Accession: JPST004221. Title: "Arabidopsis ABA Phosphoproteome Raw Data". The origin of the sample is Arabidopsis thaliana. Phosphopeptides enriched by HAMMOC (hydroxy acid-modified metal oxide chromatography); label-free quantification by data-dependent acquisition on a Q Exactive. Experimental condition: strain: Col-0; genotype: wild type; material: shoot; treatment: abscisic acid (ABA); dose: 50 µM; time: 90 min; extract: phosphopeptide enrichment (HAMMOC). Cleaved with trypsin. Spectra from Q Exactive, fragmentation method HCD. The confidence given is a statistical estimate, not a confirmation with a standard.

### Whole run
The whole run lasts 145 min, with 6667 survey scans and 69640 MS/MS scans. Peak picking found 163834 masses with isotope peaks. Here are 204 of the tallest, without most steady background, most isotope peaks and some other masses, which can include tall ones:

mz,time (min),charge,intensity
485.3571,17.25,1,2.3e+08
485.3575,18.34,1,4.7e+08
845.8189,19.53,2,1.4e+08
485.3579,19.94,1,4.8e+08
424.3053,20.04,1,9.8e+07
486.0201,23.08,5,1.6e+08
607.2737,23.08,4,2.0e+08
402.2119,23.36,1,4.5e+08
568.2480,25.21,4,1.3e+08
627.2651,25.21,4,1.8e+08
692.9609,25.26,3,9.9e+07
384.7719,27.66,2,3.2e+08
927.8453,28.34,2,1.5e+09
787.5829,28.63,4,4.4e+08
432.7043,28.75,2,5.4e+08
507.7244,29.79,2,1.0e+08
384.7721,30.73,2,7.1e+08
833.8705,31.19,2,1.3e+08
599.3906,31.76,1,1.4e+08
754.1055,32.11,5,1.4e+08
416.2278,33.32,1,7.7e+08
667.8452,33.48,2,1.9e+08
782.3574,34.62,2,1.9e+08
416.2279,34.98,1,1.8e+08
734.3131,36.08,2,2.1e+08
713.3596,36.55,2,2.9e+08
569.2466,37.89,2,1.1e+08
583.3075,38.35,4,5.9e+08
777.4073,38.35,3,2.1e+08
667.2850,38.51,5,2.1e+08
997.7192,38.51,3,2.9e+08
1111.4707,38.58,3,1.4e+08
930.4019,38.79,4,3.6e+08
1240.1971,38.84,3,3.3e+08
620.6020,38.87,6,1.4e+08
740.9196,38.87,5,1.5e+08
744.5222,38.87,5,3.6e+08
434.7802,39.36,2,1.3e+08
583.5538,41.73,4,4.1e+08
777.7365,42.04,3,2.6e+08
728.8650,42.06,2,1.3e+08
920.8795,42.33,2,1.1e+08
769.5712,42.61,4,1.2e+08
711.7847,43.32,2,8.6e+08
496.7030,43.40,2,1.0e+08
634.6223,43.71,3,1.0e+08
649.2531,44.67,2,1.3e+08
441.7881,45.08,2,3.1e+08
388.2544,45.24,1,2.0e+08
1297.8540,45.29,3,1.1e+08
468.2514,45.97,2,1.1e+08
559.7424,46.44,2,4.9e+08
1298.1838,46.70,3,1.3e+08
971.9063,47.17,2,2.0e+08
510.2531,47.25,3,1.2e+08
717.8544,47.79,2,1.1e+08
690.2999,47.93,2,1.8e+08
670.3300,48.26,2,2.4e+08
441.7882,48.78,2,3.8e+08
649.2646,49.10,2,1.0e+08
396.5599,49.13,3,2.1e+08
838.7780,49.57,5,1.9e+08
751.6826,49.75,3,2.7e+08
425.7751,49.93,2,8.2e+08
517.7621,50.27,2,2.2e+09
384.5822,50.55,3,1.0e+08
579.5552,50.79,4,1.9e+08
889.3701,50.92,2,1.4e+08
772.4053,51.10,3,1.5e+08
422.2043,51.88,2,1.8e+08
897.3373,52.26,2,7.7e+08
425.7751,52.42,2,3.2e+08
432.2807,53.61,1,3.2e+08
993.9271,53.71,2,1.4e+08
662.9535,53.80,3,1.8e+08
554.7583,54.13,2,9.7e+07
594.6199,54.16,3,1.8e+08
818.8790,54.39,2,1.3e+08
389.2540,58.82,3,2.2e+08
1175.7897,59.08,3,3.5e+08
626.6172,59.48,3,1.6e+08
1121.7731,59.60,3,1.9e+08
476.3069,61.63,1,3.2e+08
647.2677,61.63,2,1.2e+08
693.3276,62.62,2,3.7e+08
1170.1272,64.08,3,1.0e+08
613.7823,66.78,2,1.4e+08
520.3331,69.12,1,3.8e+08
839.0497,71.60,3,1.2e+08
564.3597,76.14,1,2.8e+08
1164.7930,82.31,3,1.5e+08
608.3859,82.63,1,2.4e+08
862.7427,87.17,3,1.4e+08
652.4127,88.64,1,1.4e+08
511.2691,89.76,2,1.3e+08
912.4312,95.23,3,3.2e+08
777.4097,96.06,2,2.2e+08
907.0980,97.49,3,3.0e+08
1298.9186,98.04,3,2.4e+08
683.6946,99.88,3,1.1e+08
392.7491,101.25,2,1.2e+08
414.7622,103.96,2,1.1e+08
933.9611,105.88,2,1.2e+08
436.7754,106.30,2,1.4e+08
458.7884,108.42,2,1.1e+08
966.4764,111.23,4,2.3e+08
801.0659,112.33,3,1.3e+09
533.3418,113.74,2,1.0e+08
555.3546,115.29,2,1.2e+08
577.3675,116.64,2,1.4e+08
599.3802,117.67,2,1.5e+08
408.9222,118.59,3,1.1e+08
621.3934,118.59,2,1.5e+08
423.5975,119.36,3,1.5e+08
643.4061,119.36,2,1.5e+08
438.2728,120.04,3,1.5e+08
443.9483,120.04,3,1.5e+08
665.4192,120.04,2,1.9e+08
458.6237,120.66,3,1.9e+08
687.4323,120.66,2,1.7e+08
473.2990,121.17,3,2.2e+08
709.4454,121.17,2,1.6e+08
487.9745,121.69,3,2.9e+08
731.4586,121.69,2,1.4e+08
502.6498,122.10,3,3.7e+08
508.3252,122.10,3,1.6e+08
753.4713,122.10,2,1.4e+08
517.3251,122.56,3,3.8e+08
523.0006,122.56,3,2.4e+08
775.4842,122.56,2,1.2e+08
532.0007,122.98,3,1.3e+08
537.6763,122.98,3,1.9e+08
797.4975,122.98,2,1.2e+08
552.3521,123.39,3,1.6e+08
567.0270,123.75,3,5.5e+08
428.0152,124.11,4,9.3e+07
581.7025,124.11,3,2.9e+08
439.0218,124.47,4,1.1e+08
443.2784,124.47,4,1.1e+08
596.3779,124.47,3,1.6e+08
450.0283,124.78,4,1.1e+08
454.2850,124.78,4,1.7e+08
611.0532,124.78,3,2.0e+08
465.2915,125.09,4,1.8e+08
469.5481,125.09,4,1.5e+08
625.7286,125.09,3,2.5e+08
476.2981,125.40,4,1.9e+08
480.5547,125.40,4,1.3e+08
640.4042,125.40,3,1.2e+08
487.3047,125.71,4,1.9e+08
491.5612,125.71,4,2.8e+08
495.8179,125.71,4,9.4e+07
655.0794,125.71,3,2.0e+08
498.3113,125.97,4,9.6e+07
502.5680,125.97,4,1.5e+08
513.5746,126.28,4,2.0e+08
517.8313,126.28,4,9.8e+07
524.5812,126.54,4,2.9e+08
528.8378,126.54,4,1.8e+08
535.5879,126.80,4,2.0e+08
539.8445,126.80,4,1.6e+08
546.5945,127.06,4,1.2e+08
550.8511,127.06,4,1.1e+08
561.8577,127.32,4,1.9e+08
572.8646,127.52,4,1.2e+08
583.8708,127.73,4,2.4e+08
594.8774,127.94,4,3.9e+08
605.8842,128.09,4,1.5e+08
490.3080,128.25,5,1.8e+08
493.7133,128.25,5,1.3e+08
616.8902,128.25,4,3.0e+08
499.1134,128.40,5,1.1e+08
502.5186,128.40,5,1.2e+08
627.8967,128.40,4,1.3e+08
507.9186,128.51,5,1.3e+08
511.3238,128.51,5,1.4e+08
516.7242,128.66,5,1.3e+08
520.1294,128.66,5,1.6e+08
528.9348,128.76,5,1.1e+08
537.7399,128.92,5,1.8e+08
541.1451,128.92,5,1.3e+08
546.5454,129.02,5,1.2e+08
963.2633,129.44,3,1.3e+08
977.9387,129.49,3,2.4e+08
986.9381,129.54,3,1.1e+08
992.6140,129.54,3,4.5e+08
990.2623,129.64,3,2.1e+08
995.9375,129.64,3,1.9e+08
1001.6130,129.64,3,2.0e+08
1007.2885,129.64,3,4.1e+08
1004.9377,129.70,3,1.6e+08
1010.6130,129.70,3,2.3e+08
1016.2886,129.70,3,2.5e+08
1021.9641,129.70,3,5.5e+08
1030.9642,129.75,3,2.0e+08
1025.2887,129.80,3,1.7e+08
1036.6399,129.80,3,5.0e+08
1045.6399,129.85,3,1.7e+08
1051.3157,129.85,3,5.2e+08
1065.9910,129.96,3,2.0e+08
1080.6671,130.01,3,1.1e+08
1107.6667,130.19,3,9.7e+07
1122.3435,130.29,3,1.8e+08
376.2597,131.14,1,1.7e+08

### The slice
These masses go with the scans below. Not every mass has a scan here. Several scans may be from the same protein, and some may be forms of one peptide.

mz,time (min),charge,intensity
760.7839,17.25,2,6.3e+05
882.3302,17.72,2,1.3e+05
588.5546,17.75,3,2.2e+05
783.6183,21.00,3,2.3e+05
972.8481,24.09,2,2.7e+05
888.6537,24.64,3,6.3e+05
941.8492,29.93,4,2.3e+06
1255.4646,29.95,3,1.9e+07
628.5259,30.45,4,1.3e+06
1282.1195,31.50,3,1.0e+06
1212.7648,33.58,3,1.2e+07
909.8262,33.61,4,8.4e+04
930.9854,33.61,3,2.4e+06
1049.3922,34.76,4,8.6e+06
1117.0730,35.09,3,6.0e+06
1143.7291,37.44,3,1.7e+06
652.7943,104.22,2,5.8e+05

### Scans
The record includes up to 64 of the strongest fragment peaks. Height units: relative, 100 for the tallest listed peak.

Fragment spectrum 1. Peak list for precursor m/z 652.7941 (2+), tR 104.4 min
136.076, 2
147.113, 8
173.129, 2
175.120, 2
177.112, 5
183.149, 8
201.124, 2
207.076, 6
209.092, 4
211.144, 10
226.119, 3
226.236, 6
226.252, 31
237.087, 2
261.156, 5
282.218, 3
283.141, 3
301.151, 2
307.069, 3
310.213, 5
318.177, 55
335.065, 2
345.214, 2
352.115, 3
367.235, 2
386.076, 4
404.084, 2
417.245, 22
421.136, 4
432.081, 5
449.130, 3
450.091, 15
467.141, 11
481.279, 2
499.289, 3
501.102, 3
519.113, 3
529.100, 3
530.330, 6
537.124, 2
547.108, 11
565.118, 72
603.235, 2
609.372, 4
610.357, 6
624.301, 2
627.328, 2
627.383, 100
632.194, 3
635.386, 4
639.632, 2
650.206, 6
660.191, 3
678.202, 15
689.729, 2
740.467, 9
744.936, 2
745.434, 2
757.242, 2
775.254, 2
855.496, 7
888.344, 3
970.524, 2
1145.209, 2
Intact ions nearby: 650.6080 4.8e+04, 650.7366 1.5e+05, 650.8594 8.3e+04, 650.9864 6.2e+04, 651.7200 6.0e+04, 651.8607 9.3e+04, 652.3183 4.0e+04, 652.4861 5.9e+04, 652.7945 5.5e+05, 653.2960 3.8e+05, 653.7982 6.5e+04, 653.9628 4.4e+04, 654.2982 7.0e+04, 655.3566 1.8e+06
Likeliest peptide: unknown

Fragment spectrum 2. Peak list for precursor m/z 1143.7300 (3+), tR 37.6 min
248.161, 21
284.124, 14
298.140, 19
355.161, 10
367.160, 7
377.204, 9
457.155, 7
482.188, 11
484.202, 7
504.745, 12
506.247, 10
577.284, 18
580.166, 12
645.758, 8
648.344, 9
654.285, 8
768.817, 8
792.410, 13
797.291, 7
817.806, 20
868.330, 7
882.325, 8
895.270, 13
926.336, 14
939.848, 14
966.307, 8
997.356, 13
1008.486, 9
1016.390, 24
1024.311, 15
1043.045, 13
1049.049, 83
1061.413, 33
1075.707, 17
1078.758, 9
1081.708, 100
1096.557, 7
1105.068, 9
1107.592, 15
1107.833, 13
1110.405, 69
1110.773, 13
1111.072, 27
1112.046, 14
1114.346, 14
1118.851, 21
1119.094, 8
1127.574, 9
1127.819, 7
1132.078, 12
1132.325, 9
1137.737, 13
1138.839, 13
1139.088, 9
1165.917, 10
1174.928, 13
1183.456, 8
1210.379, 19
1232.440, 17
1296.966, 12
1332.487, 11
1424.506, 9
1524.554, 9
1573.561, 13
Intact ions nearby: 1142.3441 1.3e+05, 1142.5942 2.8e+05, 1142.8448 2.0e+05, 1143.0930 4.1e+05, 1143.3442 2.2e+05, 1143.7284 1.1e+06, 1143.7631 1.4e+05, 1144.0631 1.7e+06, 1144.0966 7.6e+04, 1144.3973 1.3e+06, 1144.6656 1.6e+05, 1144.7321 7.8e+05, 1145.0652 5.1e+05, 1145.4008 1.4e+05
Likeliest peptide: DAPAES[+79.9663]DAEDEPEDDEGGDDS[+79.9663]DSESKAEETK
ID confidence: secure, 98%
From: Calreticulin-2 (CRT2, Q38858)
Fragment ions: y29+++ 1081.708, y20++ 1110.405, y20-H3PO4++ 1061.413, p-H3PO4+++ 1111.072, y2 248.161, y15++ 817.806, int(PAE) 298.140, b11 1210.379, y5 577.284, y22++ 1232.440, y17++ 939.848, b3 284.124, y7 792.410, y18++ 997.356, p-H2O+++ 1137.737, y21++ 1174.928, y23++ 1296.966, int(PAES[+79.9663]D) 580.166, y9++ 504.745, y24++ 1332.487, b4 355.161, y21-H2O++ 1165.917, y4 506.247, y3 377.204, y28-H3PO4++ 1524.554, y26-H3PO4++ 1424.506, y9 1008.486, y12-H3PO4++ 654.285, y16++ 882.325, y22-H3PO4++ 1183.456, y11++ 645.758, y15-H3PO4++ 768.817, b9 966.307, b9-H3PO4 868.330, int(PEDD) 457.155, b5 484.202

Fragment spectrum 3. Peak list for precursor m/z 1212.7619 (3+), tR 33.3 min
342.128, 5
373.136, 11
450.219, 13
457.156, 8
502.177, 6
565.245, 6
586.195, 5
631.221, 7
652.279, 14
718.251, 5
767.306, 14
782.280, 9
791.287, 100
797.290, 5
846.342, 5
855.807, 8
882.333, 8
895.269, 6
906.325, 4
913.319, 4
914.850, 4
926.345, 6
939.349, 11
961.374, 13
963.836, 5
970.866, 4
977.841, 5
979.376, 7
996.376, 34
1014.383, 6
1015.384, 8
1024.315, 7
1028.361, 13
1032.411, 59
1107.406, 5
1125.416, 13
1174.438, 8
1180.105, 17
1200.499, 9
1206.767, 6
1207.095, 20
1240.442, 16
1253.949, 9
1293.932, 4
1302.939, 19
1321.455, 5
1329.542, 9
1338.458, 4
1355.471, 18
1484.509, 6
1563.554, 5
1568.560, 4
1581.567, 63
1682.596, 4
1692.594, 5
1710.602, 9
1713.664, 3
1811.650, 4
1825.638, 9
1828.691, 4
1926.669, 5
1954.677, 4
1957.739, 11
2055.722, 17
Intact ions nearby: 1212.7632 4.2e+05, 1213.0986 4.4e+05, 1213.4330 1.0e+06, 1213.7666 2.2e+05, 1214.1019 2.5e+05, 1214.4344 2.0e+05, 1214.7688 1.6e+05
Likeliest peptide: NEEEESKDAPAES[+79.9663]DAEDEPEDDEGGDDSDSESK
ID confidence: secure, 99%
From: Calreticulin-2 (CRT2, Q38858)
Fragment ions: y15++ 791.287, y15 1581.567, b9 1032.411, y10 996.376, p-NH3+++ 1207.095, y24++ 1302.939, y13 1355.471, b18 2055.722, p-H3PO4+++ 1180.105, y12 1240.442, y6 652.279, y7 767.306, b8 961.374, y11 1125.416, b18++ 1028.361, y4 450.219, b3 373.136, y9 939.349, b18-H3PO4 1957.739, b12 1329.542, y16 1710.602, b11 1200.499, y17 1825.638, y15-H2O++ 782.280, y24-H3PO4++ 1253.949, y16++ 855.807, y8 882.333, b9-NH3 1015.384, int(PEDD) 457.156, b18-H3PO4++ 979.376, b5 631.221, p-H2O+++ 1206.767, b4 502.177, y14 1484.509, y5 565.245, y15-H2O 1563.554, int(DEP) 342.128, b17 1926.669, y11-H2O 1107.406, int(PEDDE) 586.195, y18++ 977.841, b6 718.251, y16-H2O 1692.594, b17++ 963.836, b7 846.342, b16++ 906.325, y25++ 1338.458, b16 1811.650, y17++ 913.319, b17-H3PO4++ 914.850, y24-H2O++ 1293.932, b15 1682.596, y18 1954.677, b17-H3PO4 1828.691, b16-H3PO4 1713.664

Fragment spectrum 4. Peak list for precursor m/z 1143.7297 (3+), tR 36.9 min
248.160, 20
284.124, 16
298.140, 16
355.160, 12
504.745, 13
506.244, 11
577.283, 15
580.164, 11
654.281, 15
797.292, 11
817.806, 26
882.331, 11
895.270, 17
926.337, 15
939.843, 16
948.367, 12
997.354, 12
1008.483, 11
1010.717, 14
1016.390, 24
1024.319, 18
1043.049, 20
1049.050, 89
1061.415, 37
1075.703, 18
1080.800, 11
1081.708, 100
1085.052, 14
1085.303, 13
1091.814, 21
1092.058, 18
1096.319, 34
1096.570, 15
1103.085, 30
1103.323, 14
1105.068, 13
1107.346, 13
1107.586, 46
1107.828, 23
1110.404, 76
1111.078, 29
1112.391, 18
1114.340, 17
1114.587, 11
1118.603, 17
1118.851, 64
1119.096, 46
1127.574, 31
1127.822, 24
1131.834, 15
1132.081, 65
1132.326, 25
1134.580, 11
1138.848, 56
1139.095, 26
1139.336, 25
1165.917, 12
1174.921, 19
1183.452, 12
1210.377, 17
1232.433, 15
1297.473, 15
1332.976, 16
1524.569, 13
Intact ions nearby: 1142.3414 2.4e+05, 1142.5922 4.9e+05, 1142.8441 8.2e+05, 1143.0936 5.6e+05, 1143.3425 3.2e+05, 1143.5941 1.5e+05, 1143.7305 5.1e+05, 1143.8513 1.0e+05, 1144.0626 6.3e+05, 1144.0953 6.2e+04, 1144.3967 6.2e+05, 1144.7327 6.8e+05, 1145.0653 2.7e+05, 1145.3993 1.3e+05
Same precursor as scan 2. Recurring here: scan 2's y15++, y16++, y17++, y18++, y20++, y21++, y22++ and y29+++.
Likeliest peptide: DAPAES[+79.9663]DAEDEPEDDEGGDDS[+79.9663]DSESKAEETK
ID confidence: probable, 85%
From: Calreticulin-2 (CRT2, Q38858)
Fragment ions: y29+++ 1081.708, y20++ 1110.404, y20-H3PO4++ 1061.415, p-H3PO4+++ 1111.078, y15++ 817.806, y2 248.160, y21++ 1174.921, b11-H3PO4 1112.391, b11 1210.377, y17++ 939.843, b3 284.124, int(PAE) 298.140, y22++ 1232.433, y5 577.283, y12-H3PO4++ 654.281, y9++ 504.745, y22-H3PO4++ 1183.452, b4 355.160, y21-H2O++ 1165.917, y18++ 997.354, y18-H3PO4++ 948.367, y4 506.244, y9 1008.483, int(PAES[+79.9663]D) 580.164, y16++ 882.331

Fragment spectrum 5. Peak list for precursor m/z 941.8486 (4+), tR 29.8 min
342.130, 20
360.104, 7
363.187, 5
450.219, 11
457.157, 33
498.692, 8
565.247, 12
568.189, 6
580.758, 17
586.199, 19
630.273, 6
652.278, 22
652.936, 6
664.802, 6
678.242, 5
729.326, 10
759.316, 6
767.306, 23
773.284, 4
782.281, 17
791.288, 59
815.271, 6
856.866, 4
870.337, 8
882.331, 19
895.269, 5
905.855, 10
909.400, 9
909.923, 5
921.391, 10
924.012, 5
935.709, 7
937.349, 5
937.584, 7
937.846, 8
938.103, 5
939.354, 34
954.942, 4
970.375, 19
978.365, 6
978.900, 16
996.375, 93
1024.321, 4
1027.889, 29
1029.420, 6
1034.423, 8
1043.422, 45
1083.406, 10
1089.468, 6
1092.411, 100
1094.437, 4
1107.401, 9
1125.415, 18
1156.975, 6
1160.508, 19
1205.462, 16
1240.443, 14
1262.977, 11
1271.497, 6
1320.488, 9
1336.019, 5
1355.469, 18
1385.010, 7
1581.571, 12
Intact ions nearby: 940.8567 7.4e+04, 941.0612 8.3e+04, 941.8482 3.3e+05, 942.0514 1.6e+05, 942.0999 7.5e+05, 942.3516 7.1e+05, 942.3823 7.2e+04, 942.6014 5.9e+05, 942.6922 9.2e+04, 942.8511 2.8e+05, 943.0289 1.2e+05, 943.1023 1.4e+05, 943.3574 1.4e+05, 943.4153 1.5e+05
Compared with scan 3, the neutral mass is about 128.10 Da heavier. Shared peaks include that scan's y8, y9, y10, y11, y12, y13, y15 and y15++. Moved by the same mass, divided by the ion's charge: scan 3's b4 to 630.273 (b5 here), b5 to 759.316 (b6 here), b8 to 1089.468 (b9 here), b9 to 1160.508 (b10 here), b16++ to 970.375 (b17++ here).
Likeliest peptide: KNEEEESKDAPAES[+79.9663]DAEDEPEDDEGGDDSDSESK
ID confidence: secure, 99%
From: Calreticulin-2 (CRT2, Q38858)
Fragment ions: b19++ 1092.411, y10 996.375, y15++ 791.288, b19-H3PO4++ 1043.422, y9 939.354, int(PEDD) 457.157, b18++ 1027.889, y7 767.306, y6 652.278, int(DEP) 342.130, b10 1160.508, int(PEDDE) 586.199, y8 882.331, b17++ 970.375, y13 1355.469, y11 1125.415, b10++ 580.758, y15-H2O++ 782.281, b21++ 1205.462, b18-H3PO4++ 978.900, y12 1240.443, y5 565.247, y15 1581.571, b22++ 1262.977, y4 450.219, b16++ 905.855, b13++ 729.326, b19-H2O++ 1083.406, b17-H3PO4++ 921.391, b23++ 1320.488, y11-H2O 1107.401, b15++ 870.337, y10++ 498.692, b24++ 1385.010, p-NH3++++ 937.584, int(EDD) 360.104, b12++ 664.802, b23-H3PO4++ 1271.497, b9 1089.468, b6 759.316, b5 630.273, y10-H2O 978.365, y13++ 678.242, y3 363.187, p-H2O++++ 937.349, b24-H3PO4++ 1336.019, b16-H3PO4++ 856.866

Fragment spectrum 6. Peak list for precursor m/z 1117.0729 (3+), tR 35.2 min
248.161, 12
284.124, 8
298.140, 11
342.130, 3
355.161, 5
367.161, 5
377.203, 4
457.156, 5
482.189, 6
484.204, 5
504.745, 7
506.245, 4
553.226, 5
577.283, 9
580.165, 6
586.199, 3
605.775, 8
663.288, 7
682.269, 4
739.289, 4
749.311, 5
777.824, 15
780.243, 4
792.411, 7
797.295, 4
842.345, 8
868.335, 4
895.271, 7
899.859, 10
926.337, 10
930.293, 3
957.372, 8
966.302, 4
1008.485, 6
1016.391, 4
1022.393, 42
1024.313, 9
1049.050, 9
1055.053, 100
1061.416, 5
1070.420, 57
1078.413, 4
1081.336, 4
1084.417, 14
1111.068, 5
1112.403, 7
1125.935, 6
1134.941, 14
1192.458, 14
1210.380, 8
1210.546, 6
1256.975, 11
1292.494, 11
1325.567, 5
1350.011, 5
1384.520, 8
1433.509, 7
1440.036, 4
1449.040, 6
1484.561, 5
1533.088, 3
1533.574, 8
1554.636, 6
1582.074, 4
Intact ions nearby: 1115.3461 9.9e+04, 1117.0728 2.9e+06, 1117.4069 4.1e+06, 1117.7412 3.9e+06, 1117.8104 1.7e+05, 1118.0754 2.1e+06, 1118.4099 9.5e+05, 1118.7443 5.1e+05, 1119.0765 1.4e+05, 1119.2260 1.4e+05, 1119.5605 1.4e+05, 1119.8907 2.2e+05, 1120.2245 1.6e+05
Relative to scan 4, the neutral mass is about 79.97 Da lighter. The peaks in common include scan 4's b3, b4, b11, y2, y4, y5, y9 and y9++. Shifted by that mass, divided by the ion's charge: that scan's y15++ to 777.824, y16++ to 842.345, y17++ to 899.859, y18++ to 957.372, y20++ to 1070.420.
Likeliest peptide: DAPAES[+79.9663]DAEDEPEDDEGGDDSDSESKAEETK
ID confidence: secure, 99%
From: Calreticulin-2 (CRT2, Q38858)
Fragment ions: y29+++ 1055.053, y20++ 1070.420, y15++ 777.824, y22++ 1192.458, y21++ 1134.941, p-H3PO4+++ 1084.417, y2 248.161, y23++ 1256.975, int(PAE) 298.140, y24++ 1292.494, y17++ 899.859, y5 577.283, b3 284.124, y18++ 957.372, y16++ 842.345, y26-H3PO4++ 1384.520, b11 1210.380, y11++ 605.775, y7 792.411, y26++ 1433.509, b11-H3PO4 1112.403, y12++ 663.288, y9++ 504.745, int(PAES[+79.9663]D) 580.165, y27-H3PO4++ 1449.040, y11 1210.546, y15 1554.636, y9 1008.485, y21-H2O++ 1125.935, b6-H3PO4 553.226, b4 355.161, int(PEDD) 457.156, y14++ 749.311, b5 484.204, y28-H3PO4++ 1484.561, y20-H2O++ 1061.416, y12 1325.567, p-H2O+++ 1111.068, y25++ 1350.011, b10 1081.336, b8-H3PO4 739.289, y3 377.203, b9-H3PO4 868.335, y29++ 1582.074, y4 506.245, b9 966.302, int(PEDDE) 586.199, y29-H3PO4++ 1533.088, int(DEP) 342.130

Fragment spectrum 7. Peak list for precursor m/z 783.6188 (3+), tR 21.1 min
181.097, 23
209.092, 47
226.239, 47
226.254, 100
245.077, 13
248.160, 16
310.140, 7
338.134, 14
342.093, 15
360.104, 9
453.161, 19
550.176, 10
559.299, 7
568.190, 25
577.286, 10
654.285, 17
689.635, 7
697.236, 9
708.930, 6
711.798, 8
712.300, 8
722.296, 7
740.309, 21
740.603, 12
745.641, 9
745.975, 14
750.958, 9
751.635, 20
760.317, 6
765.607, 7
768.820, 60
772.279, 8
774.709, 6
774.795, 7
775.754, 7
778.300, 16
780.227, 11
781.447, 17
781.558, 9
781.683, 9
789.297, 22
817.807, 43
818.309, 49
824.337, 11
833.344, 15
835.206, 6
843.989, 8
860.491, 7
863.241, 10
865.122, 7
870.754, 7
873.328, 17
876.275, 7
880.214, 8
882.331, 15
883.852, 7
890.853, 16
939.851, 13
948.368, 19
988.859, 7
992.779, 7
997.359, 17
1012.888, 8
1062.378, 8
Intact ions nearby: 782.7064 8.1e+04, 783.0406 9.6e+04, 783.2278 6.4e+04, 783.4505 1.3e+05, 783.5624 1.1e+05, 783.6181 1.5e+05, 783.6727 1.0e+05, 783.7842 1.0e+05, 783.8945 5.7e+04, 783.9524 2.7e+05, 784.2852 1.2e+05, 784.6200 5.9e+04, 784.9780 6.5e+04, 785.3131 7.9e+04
Likeliest peptide: EPEDDEGGDDSDSES[+79.9663]KAEETK
ID confidence: outside chance, 35%
Not ruled out: EPEDDEGGDDS[+79.9663]DSESKAEETK (outside chance, 35%); EPEDDEGGDDSDS[+79.9663]ESKAEETK (outside chance, 30%)
Localization is not certain.
From: Calreticulin-2 (CRT2, Q38858)
Fragment ions for the first candidate: y15-H3PO4++ 768.820, y15++ iso1 818.309, b2-H2O 209.092, y15++ 817.807, b5-H2O 568.190, y14++ 789.297, y14-H3PO4++ 740.309, y18-H3PO4++ 948.368, b4-H2O 453.161, y18++ 997.359, b17-H3PO4++ 873.328, y12-H3PO4++ 654.285, y2 248.160, y17-H3PO4++ 890.853, y16++ 882.331, y16-H3PO4++ 833.344, int(EDD-H2O) 342.093, b3-H2O 338.134, int(ED) 245.077, y17++ 939.851, y20+++ 740.603, y5 577.286, p-H3PO4+++ 750.958, b6-H2O 697.236, int(EDD) 360.104, y13-H3PO4++ iso1 712.300, y13-H3PO4++ 711.798, y19-H3PO4++ 1012.888, y18-NH3++ 988.859

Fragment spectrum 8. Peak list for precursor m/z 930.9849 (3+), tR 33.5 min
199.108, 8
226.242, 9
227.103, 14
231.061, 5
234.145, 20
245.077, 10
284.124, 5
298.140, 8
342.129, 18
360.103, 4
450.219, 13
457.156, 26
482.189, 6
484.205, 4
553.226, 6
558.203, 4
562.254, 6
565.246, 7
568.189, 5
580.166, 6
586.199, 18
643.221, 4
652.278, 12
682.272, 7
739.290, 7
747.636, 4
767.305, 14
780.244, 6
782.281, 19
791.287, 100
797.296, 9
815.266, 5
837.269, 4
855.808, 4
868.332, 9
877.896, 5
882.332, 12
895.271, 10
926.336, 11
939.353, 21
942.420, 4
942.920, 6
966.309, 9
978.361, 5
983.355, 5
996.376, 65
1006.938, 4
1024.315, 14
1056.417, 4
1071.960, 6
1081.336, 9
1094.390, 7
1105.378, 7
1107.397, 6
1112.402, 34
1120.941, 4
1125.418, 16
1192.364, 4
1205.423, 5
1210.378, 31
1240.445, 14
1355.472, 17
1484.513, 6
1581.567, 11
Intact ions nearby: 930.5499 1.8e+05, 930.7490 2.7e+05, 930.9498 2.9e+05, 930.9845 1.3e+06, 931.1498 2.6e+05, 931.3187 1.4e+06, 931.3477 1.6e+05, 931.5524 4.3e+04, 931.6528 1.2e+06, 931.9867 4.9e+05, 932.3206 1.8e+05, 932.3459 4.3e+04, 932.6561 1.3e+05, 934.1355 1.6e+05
Relative to scan 6, the neutral mass is about 558.26 Da lighter. The peaks in common include scan 6's b3, b5, b9, b10 and b11. Shifted by that mass: that scan's y7 to 234.145 (y2 here), y9 to 450.219 (y4 here), y11 to 652.278 (y6 here), y12 to 767.305 (y7 here), y15 to 996.376 (y10 here).
Likeliest peptide: DAPAES[+79.9663]DAEDEPEDDEGGDDSDSESK
ID confidence: secure, 99%
From: Calreticulin-2 (CRT2, Q38858)
Fragment ions: y15++ 791.287, y10 996.376, b11-H3PO4 1112.402, b11 1210.378, int(PEDD) 457.156, y9 939.353, y2 234.145, y15-H2O++ 782.281, int(DEP) 342.129, int(PEDDE) 586.199, y13 1355.472, y11 1125.418, y7 767.305, int(EP) 227.103, y12 1240.445, y4 450.219, y6 652.278, y8 882.332, y15 1581.567, int(ED) 245.077, b10 1081.336, b9-H3PO4 868.332, b9 966.309, int(PAE) 298.140, int(EP-CO) 199.108, b8-H3PO4 739.290, y5 565.246, y21-H3PO4++ 1105.378, b6-H3PO4 553.226, y11-H2O 1107.397, y14 1484.513, int(PAES[+79.9663]D) 580.166, b10-H3PO4 983.355, int(DD) 231.061, y10-H2O 978.361, b3 284.124, y23-H3PO4++ 1205.423, b8 837.269, b5 484.205, y16++ 855.808, b11-H2O 1192.364, int(EDD) 360.103, int(PEDDEG) 643.221

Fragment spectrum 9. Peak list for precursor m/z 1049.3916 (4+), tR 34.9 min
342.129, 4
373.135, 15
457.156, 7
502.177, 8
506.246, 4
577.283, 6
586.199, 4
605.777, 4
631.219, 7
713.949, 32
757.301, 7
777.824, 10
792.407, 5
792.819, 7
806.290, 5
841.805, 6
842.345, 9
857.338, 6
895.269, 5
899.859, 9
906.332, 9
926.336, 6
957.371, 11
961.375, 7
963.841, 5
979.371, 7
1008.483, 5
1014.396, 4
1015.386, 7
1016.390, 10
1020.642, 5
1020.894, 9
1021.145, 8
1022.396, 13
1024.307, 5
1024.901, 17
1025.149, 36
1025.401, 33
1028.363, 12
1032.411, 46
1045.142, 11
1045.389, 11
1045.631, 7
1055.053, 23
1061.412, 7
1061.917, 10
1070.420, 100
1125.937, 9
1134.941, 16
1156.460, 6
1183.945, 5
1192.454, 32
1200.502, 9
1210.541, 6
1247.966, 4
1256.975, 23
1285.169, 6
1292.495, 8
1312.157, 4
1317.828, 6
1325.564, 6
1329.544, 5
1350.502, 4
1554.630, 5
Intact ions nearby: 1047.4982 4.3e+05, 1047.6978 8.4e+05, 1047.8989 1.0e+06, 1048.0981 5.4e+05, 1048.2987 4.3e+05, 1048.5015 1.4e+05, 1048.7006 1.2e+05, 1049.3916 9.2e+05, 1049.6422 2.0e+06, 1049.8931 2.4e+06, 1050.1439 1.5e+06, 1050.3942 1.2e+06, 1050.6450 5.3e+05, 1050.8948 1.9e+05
Relative to scan 3, the neutral mass is about 558.27 Da heavier. Recurring here: that scan's b5, b8, b9, b11, b12, b16++, b17++ and b18++. Shifted by that mass, divided by the ion's charge: that scan's y4 to 1008.483 (y9 here), y6 to 1210.541 (y11 here), y7 to 1325.564 (y12 here), y10 to 1554.630 (y15 here), y15++ to 1070.420 (y20++ here).
Likeliest peptide: NEEEESKDAPAES[+79.9663]DAEDEPEDDEGGDDSDSESKAEETK
ID confidence: secure, 99%
From: Calreticulin-2 (CRT2, Q38858)
Fragment ions: y20++ 1070.420, b9 1032.411, p-H3PO4++++ iso1 1025.149, p-H3PO4++++ iso2 1025.401, y20+++ 713.949, y22++ 1192.454, y23++ 1256.975, y29+++ 1055.053, p-H3PO4++++ 1024.901, y21++ 1134.941, b3 373.135, b18++ 1028.363, p-NH3++++ 1045.142, p-NH3++++ iso1 1045.389, y18++ 957.371, y15++ 777.824, y20-H2O++ iso1 1061.917, y21-H2O++ 1125.937, y16++ 842.345, b11 1200.502, b16++ 906.332, y17++ 899.859, y24++ 1292.495, b4 502.177, b18-H3PO4++ 979.371, p-NH3++++ iso2 1045.631, b8 961.375, int(PEDD) 457.156, b14-H3PO4++ 757.301, b15-H3PO4++ 792.819, y20-H2O++ 1061.412, b5 631.219, b9-NH3 1015.386, y11 1210.541, b15++ 841.805, y36+++ 1317.828, b16-H3PO4++ 857.338, y5 577.283, y12 1325.564, b17++ 963.841, y9 1008.483, y15 1554.630, y7 792.407, b12 1329.544, b14++ 806.290, y22-NH3++ 1183.945, y11++ 605.777, y23-H2O++ 1247.966, int(DEP) 342.129, b9-H2O 1014.396, y4 506.246, int(PEDDE) 586.199

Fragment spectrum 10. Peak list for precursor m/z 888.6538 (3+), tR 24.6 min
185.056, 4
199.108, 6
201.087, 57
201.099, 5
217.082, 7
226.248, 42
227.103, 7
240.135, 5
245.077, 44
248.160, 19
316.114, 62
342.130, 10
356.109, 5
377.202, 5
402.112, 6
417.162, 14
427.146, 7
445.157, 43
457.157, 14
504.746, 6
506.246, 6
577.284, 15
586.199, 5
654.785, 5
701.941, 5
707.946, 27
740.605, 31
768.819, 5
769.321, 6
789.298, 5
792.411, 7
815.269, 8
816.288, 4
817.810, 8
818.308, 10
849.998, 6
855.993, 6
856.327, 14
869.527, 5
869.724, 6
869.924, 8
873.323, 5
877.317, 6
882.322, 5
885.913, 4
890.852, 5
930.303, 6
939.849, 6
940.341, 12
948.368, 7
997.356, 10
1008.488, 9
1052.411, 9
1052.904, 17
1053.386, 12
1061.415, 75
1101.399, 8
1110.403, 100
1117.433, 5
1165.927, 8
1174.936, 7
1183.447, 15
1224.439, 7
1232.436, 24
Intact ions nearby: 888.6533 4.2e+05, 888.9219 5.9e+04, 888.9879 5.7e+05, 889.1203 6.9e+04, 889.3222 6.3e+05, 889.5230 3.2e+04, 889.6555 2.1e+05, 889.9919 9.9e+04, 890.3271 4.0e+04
Compared with scan 6, the neutral mass is about 685.26 Da lighter. Shared peaks include scan 6's y2, y3, y4, y5, y7, y9 and y9++.
Likeliest peptide: AEDEPEDDEGGDDS[+79.9663]DSESKAEETK
ID confidence: secure, 98%
From: Calreticulin-2 (CRT2, Q38858)
Fragment ions: y20++ 1110.403, y20-H3PO4++ 1061.415, b3 316.114, b2 201.087, int(ED) 245.077, b4 445.157, y22++ 1232.436, y2 248.160, y5 577.284, y22-H3PO4++ 1183.447, a4 417.162, int(PEDD) 457.157, p-H3PO4+++ iso1 856.327, y15++ iso1 818.308, int(DEP) 342.130, y18++ 997.356, y9 1008.488, y20-H2O++ 1101.399, y15++ 817.810, y21-H2O++ 1165.927, y21++ 1174.936, y18-H3PO4++ 948.368, y7 792.411, int(EP) 227.103, int(SE) 217.082, b4-H2O 427.146, p-H3PO4+++ 855.993, y17++ 939.849, int(EP-CO) 199.108, y9++ 504.746, y4 506.246, y15-H3PO4++ iso1 769.321, y16++ 882.322, y15-H3PO4++ 768.819, y16-H2O++ 873.323, y14++ 789.298, y3 377.202, y17-H3PO4++ 890.852, int(PEDDE) 586.199

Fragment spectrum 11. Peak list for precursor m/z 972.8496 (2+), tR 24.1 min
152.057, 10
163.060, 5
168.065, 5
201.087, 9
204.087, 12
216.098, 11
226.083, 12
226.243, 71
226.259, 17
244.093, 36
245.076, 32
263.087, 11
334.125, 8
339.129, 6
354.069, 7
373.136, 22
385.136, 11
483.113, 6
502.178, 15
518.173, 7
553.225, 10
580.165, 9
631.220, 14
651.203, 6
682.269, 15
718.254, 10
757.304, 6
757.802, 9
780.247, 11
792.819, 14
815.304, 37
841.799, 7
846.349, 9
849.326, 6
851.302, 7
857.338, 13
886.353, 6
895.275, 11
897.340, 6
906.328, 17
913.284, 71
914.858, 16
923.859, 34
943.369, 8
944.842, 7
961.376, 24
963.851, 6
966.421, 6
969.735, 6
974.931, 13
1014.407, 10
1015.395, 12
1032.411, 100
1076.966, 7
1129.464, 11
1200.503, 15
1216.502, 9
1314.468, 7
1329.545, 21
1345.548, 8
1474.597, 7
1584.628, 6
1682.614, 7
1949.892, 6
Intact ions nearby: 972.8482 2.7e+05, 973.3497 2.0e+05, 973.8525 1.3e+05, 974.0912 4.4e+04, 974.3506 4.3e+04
Relative to scan 3, this peptide measures about 1691.58 Da lighter. Recurring here: that scan's b6, b7, b8, b9, b11, b12, b15 and b16++.
Likeliest peptide: NEEEESKDAPAES[+79.9663]DAED
ID confidence: secure, 99%
From: Calreticulin-2 (CRT2, Q38858)
Fragment ions: b9 1032.411, y8 913.284, y8-H3PO4 815.304, b2 244.093, p-H3PO4++ 923.859, y2-H2O 245.076, b8 961.376, b3 373.136, b12 1329.545, b16++ 906.328, b11 1200.503, b4 502.178, b15-H3PO4++ 792.819, b5 631.220, b16-H3PO4++ 857.338, b2-H2O 226.083, b9-NH3 1015.395, a2 216.098, b10 1129.464, y8-H2O 895.275, y2 263.087, b6 718.254, b9-H2O 1014.407, y12-H3PO4 1216.502, b7 846.349, int(AE) 201.087, int(PAES[+79.9663]D) 580.165, b14-H3PO4++ iso1 757.802, b8-H2O 943.369, y13-H3PO4 1345.548, y3 334.125, b15++ 841.799, y12 1314.468, y5-H3PO4 518.173, int(S[+79.9663]DA) 354.069, b15 1682.614, y15++ 851.302, b14-H3PO4++ 757.304, int(AES[+79.9663]D) 483.113, p-H2O++ 963.851, b15-H3PO4 1584.628, int(PAES[+79.9663]DA) 651.203

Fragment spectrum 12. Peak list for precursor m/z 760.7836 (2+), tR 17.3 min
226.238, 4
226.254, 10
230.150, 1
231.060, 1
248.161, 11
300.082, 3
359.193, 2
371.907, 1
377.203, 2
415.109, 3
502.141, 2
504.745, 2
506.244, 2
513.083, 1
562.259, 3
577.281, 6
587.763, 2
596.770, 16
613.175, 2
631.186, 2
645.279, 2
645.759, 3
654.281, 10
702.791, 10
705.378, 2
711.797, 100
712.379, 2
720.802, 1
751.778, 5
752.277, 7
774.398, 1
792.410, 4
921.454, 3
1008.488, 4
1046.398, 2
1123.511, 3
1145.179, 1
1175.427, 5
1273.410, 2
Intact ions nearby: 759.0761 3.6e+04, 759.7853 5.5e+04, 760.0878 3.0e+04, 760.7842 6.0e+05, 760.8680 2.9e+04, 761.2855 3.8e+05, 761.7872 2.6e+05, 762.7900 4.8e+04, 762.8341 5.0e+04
Against scan 10, the neutral mass is about 1143.39 Da lighter. Shared peaks include scan 10's y2, y3, y4, y5, y7, y9 and y9++.
Likeliest peptide: DDS[+79.9663]DSESKAEETK
ID confidence: secure, 99%
From: Calreticulin-2 (CRT2, Q38858)
Fragment ions: p-H3PO4++ 711.797, y11-H3PO4++ 596.770, y2 248.161, y12-H3PO4++ 654.281, p-NH3++ 752.277, y5 577.281, p-H2O++ 751.778, b11-H3PO4 1175.427, y9 1008.488, y7 792.410, y11++ 645.759, b4-H3PO4 415.109, y8 921.454, b3-H3PO4 300.082, y10 1123.511, y10++ 562.259, y3 377.203, y9++ 504.745, b11 1273.410, y6 705.378, b10-H3PO4 1046.398, y3-H2O 359.193, b6-H3PO4 631.186, y4 506.244, b5-H3PO4 502.141, y7-H2O 774.398, y2-H2O 230.150, b4 513.083, b2 231.060

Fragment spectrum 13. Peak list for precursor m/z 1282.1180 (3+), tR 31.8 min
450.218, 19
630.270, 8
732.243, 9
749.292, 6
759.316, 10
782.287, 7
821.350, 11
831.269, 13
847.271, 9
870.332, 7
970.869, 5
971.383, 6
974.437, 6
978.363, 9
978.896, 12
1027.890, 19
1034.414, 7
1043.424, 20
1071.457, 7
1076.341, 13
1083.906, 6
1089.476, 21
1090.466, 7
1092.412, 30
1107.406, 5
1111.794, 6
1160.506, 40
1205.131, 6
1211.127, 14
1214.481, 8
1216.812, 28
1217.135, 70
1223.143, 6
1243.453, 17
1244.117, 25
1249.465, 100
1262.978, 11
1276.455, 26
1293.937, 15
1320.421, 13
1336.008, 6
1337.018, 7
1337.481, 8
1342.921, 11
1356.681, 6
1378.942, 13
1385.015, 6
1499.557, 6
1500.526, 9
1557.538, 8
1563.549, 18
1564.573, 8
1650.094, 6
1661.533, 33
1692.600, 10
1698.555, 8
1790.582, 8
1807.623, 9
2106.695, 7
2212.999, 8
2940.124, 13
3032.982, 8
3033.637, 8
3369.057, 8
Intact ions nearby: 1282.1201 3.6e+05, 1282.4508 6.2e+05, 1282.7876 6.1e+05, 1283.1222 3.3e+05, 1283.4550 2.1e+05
Relative to scan 5, the neutral mass is about 79.97 Da heavier. Recurring here: scan 5's b9, b10, b15++, b18++, b19++, b22++, b24++ and y4. Shifted by that mass: that scan's y6 to 732.243, y7 to 847.271, y10 to 1076.341, y12 to 1320.421, y15 to 1661.533.
Likeliest peptide: KNEEEESKDAPAES[+79.9663]DAEDEPEDDEGGDDS[+79.9663]DSESK
ID confidence: favoured, 75%
Not ruled out: KNEEEESKDAPAES[+79.9663]DAEDEPEDDEGGDDSDS[+79.9663]ESK (outside chance, 5%); KNEEEESKDAPAES[+79.9663]DAEDEPEDDEGGDDSDSES[+79.9663]K (outside chance, 5%)
Localization is not certain.
From: Calreticulin-2 (CRT2, Q38858)
Fragment ions for the first candidate: p-H3PO4+++ 1249.465, b10 1160.506, y15 1661.533, b19++ 1092.412, p-NH3+++ 1276.455, b9 1089.476, b19-H3PO4++ 1043.424, b18++ 1027.890, y4 450.218, y15-H3PO4 1563.549, y24-H3PO4++ 1293.937, y12 1320.421, y15++ 831.269, y10 1076.341, b18-H3PO4++ 978.896, b15-H3PO4++ 821.350, y24++ 1342.921, b22++ 1262.978, b6 759.316, y16-H3PO4 1692.600, y10-H3PO4 978.363, y7 847.271, y6 732.243, y17-H3PO4 1807.623, y13-H3PO4 1337.481, y16 1790.582, b5 630.270, b15++ 870.332, y15-H3PO4++ 782.287, b9-H2O 1071.457, b27++ 1499.557, y7-H3PO4 749.292, b24-H3PO4++ 1336.008, b24++ 1385.015, b8 974.437, b19-NH3++ 1083.906, y11-H3PO4 1107.406

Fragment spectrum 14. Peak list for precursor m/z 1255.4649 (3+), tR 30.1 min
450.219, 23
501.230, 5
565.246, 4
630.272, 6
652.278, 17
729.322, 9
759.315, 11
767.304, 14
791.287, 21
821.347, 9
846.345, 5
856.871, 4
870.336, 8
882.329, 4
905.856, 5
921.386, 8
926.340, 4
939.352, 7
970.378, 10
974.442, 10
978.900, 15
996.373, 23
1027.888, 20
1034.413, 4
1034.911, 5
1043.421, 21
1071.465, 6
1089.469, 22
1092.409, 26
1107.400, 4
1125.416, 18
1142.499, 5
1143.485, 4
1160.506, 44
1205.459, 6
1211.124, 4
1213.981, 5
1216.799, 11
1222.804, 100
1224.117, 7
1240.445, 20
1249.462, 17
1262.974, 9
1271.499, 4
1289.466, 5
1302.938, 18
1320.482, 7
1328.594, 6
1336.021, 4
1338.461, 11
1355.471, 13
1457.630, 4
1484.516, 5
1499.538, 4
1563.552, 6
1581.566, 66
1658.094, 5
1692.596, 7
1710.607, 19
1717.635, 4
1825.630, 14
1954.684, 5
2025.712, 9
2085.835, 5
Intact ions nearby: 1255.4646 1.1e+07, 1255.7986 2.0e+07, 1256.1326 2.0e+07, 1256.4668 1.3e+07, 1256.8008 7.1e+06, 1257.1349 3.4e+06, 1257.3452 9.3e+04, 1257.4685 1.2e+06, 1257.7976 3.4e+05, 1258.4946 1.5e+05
Same neutral mass as scan 5, in a different charge state and at about the same time. The peaks in common include scan 5's y8, y9, y10, y11, y12, y13, y15 and y15++.
Likeliest peptide: KNEEEESKDAPAES[+79.9663]DAEDEPEDDEGGDDSDSESK
ID confidence: secure, 99%
From: Calreticulin-2 (CRT2, Q38858)
Fragment ions: p-H3PO4+++ 1222.804, y15 1581.566, b10 1160.506, b19++ 1092.409, y10 996.373, y4 450.219, b9 1089.469, b19-H3PO4++ 1043.421, y15++ 791.287, b18++ 1027.888, y12 1240.445, y16 1710.607, y24++ 1302.938, y11 1125.416, y6 652.278, p-H2O+++ 1249.462, b18-H3PO4++ 978.900, y7 767.304, y17 1825.630, y13 1355.471, b6 759.315, y25++ 1338.461, b17++ 970.378, b8 974.442, y19 2025.712, b15-H3PO4++ 821.347, b13++ 729.322, b22++ 1262.974, b15++ 870.336, b17-H3PO4++ 921.386, y16-H2O 1692.596, y9 939.352, b23++ 1320.482, y15-H2O 1563.552, b12 1328.594, b5 630.272, b21++ 1205.459, b9-H2O 1071.465, y18 1954.684, b7 846.345, y14 1484.516, b10-H2O 1142.499, b22-H3PO4++ 1213.981, y25-H3PO4++ 1289.466, b4 501.230, b16++ 905.856, b19-H3PO4 2085.835, b30++ 1658.094, b27++ 1499.538, y8 882.329, y5 565.246, b13 1457.630, b23-H3PO4++ 1271.499, y11-H2O 1107.400, b24-H3PO4++ 1336.021, b16-H3PO4++ 856.871, b10-NH3 1143.485

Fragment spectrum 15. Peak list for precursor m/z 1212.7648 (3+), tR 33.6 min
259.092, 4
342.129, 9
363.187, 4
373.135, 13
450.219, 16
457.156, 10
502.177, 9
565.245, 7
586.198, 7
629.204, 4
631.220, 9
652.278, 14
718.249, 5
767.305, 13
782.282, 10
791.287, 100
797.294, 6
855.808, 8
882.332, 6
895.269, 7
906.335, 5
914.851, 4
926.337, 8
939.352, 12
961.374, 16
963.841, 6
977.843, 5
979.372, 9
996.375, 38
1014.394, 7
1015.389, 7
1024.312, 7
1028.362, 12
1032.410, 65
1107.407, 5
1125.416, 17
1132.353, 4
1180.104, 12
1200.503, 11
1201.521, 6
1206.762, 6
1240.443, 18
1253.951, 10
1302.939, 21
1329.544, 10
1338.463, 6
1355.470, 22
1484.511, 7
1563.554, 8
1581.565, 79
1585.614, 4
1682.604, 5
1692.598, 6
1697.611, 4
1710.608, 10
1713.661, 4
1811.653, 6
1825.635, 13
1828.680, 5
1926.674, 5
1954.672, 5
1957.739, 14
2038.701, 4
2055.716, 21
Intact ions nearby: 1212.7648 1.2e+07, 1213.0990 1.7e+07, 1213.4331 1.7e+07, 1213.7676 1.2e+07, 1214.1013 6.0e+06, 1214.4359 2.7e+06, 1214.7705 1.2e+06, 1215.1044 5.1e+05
Same precursor as scan 3 and at about the same time. Shared peaks include scan 3's y15++, y16, y16++, y17, y18, y18++, y24++ and y25++.
Likeliest peptide: NEEEESKDAPAES[+79.9663]DAEDEPEDDEGGDDSDSESK
ID confidence: secure, 99%
From: Calreticulin-2 (CRT2, Q38858)
Fragment ions: y15++ 791.287, y15 1581.565, b9 1032.410, y10 996.375, y13 1355.470, y24++ 1302.939, b18 2055.716, y12 1240.443, y11 1125.416, b8 961.374, y4 450.219, y6 652.278, b18-H3PO4 1957.739, y17 1825.635, b3 373.135, y7 767.305, p-H3PO4+++ 1180.104, y9 939.352, b18++ 1028.362, b11 1200.503, int(PEDD) 457.156, y15-H2O++ 782.282, y16 1710.608, y24-H3PO4++ 1253.951, b12 1329.544, int(DEP) 342.129, b18-H3PO4++ 979.372, b4 502.177, b5 631.220, y15-H2O 1563.554, y16++ 855.808, int(PEDDE) 586.198, y5 565.245, y14 1484.511, b9-NH3 1015.389, b9-H2O 1014.394, y8 882.332, b16 1811.653, p-H2O+++ 1206.762, b17++ 963.841, y25++ 1338.463, y16-H2O 1692.598, b17 1926.674, y11-H2O 1107.407, b15 1682.604, y18 1954.672, y18++ 977.843, b16++ 906.335, b6 718.249, y3 363.187, int(EE) 259.092, b18-NH3 2038.701, b16-H3PO4 1713.661, b17-H3PO4++ 914.851

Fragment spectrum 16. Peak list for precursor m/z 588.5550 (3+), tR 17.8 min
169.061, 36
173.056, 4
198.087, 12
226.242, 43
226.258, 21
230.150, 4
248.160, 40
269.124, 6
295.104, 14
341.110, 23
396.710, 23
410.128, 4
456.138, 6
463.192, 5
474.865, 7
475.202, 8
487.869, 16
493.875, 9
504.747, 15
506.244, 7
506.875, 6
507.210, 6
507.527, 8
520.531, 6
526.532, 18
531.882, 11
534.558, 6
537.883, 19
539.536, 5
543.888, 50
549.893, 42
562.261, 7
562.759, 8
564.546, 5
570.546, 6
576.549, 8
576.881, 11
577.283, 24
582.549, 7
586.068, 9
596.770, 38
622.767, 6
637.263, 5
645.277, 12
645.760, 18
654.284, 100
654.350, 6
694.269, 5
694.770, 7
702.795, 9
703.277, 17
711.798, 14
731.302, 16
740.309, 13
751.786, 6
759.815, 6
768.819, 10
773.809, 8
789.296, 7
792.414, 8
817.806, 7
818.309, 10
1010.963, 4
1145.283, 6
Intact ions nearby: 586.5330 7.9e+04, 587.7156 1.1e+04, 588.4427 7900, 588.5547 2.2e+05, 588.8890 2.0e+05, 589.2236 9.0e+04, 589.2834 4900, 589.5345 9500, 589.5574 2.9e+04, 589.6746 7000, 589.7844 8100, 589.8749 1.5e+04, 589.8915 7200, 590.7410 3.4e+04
Against scan 12, the neutral mass is about 243.09 Da heavier. Recurring here: scan 12's y2, y4, y5, y7, y9++, y10++ and y11++.
Likeliest peptide: EGGDDS[+79.9663]DSESKAEETK
ID confidence: secure, 98%
From: Calreticulin-2 (CRT2, Q38858)
Fragment ions: y12-H3PO4++ 654.284, y2 248.160, y11-H3PO4++ 596.770, b2-H2O 169.061, y5 577.283, y7++ 396.710, b4-H2O 341.110, y11++ 645.760, y14+++ 526.532, y12++ 703.277, y9++ 504.747, y13-H3PO4++ 711.798, y14-H3PO4++ 740.309, y15-H3PO4++ 768.819, y15++ iso1 818.309, y13+++ 507.527, y10++ iso1 562.759, y7 792.414, y4 506.244, y15++ 817.806, y14++ 789.296, y12-NH3++ 694.770, p-H2O+++ 582.549, y10++ 562.261, b5-H2O 456.138, y13-H2O++ 751.786, y12-H2O++ 694.269, int(GD) 173.056, y2-H2O 230.150

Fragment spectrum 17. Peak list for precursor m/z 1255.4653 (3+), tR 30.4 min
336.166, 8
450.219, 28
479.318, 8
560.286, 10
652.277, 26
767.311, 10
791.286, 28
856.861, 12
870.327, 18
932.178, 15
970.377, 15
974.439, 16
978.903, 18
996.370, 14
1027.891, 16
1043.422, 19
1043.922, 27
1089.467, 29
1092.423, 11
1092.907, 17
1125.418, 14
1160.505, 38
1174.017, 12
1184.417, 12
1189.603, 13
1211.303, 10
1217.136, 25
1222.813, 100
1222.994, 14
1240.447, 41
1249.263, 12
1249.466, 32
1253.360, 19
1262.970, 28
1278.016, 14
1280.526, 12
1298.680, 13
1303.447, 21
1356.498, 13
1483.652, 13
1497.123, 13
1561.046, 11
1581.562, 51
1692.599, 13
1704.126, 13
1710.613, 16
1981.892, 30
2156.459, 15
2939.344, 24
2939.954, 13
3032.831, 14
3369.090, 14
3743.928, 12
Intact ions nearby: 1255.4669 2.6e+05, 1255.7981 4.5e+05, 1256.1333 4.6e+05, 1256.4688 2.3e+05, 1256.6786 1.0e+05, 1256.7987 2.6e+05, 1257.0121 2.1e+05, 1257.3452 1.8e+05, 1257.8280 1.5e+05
The same precursor as scan 14 and at about the same time. Recurring here: scan 14's y6, y7, y10, y11, y12, y15, y15++ and y16.
Likeliest peptide: KNEEEESKDAPAES[+79.9663]DAEDEPEDDEGGDDSDSESK
ID confidence: probable, 90%
From: Calreticulin-2 (CRT2, Q38858)
Fragment ions: p-H3PO4+++ 1222.813, y15 1581.562, y12 1240.447, b10 1160.505, p-H2O+++ 1249.466, b9 1089.467, y4 450.219, y15++ 791.286, b22++ 1262.970, b19-H3PO4++ iso1 1043.922, y6 652.277, b19-H3PO4++ 1043.422, b15++ 870.327, b18-H3PO4++ 978.903, b8 974.439, y16 1710.613, b18++ 1027.891, b17++ 970.377, y11 1125.418, y10 996.370, y16-H2O 1692.599, b16-H3PO4++ 856.861, b19++ 1092.423, y7 767.311

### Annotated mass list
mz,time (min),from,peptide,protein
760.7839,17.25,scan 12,DDS[+79.9663]DSESKAEETK,CRT2
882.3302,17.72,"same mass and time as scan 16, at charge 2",EGGDDS[+79.9663]DSESKAEETK,CRT2
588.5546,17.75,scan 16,EGGDDS[+79.9663]DSESKAEETK,CRT2
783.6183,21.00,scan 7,EPEDDEGGDDSDSES[+79.9663]KAEETK (site uncertain),CRT2
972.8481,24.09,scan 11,NEEEESKDAPAES[+79.9663]DAED,CRT2
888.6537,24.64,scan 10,AEDEPEDDEGGDDS[+79.9663]DSESKAEETK,CRT2
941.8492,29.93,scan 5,KNEEEESKDAPAES[+79.9663]DAEDEPEDDEGGDDSDSESK,CRT2
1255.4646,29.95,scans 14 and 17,KNEEEESKDAPAES[+79.9663]DAEDEPEDDEGGDDSDSESK,CRT2
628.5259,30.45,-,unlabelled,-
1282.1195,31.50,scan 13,KNEEEESKDAPAES[+79.9663]DAEDEPEDDEGGDDS[+79.9663]DSESK (site uncertain),CRT2
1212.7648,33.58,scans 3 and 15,NEEEESKDAPAES[+79.9663]DAEDEPEDDEGGDDSDSESK,CRT2
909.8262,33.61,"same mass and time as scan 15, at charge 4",NEEEESKDAPAES[+79.9663]DAEDEPEDDEGGDDSDSESK,CRT2
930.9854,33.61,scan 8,DAPAES[+79.9663]DAEDEPEDDEGGDDSDSESK,CRT2
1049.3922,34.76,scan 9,NEEEESKDAPAES[+79.9663]DAEDEPEDDEGGDDSDSESKAEETK,CRT2
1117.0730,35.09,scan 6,DAPAES[+79.9663]DAEDEPEDDEGGDDSDSESKAEETK,CRT2
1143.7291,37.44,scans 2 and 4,DAPAES[+79.9663]DAEDEPEDDEGGDDS[+79.9663]DSESKAEETK,CRT2
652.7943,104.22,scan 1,unlabelled,-

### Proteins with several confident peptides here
- Scans 2, 3, 4, 5, 6, 7, 8, 9, 10, 11, 12, 13, 14, 15, 16 and 17: 10 peptides of Calreticulin-2 (CRT2, Q38858). These scans cover residues 368-406 of its 424 residues.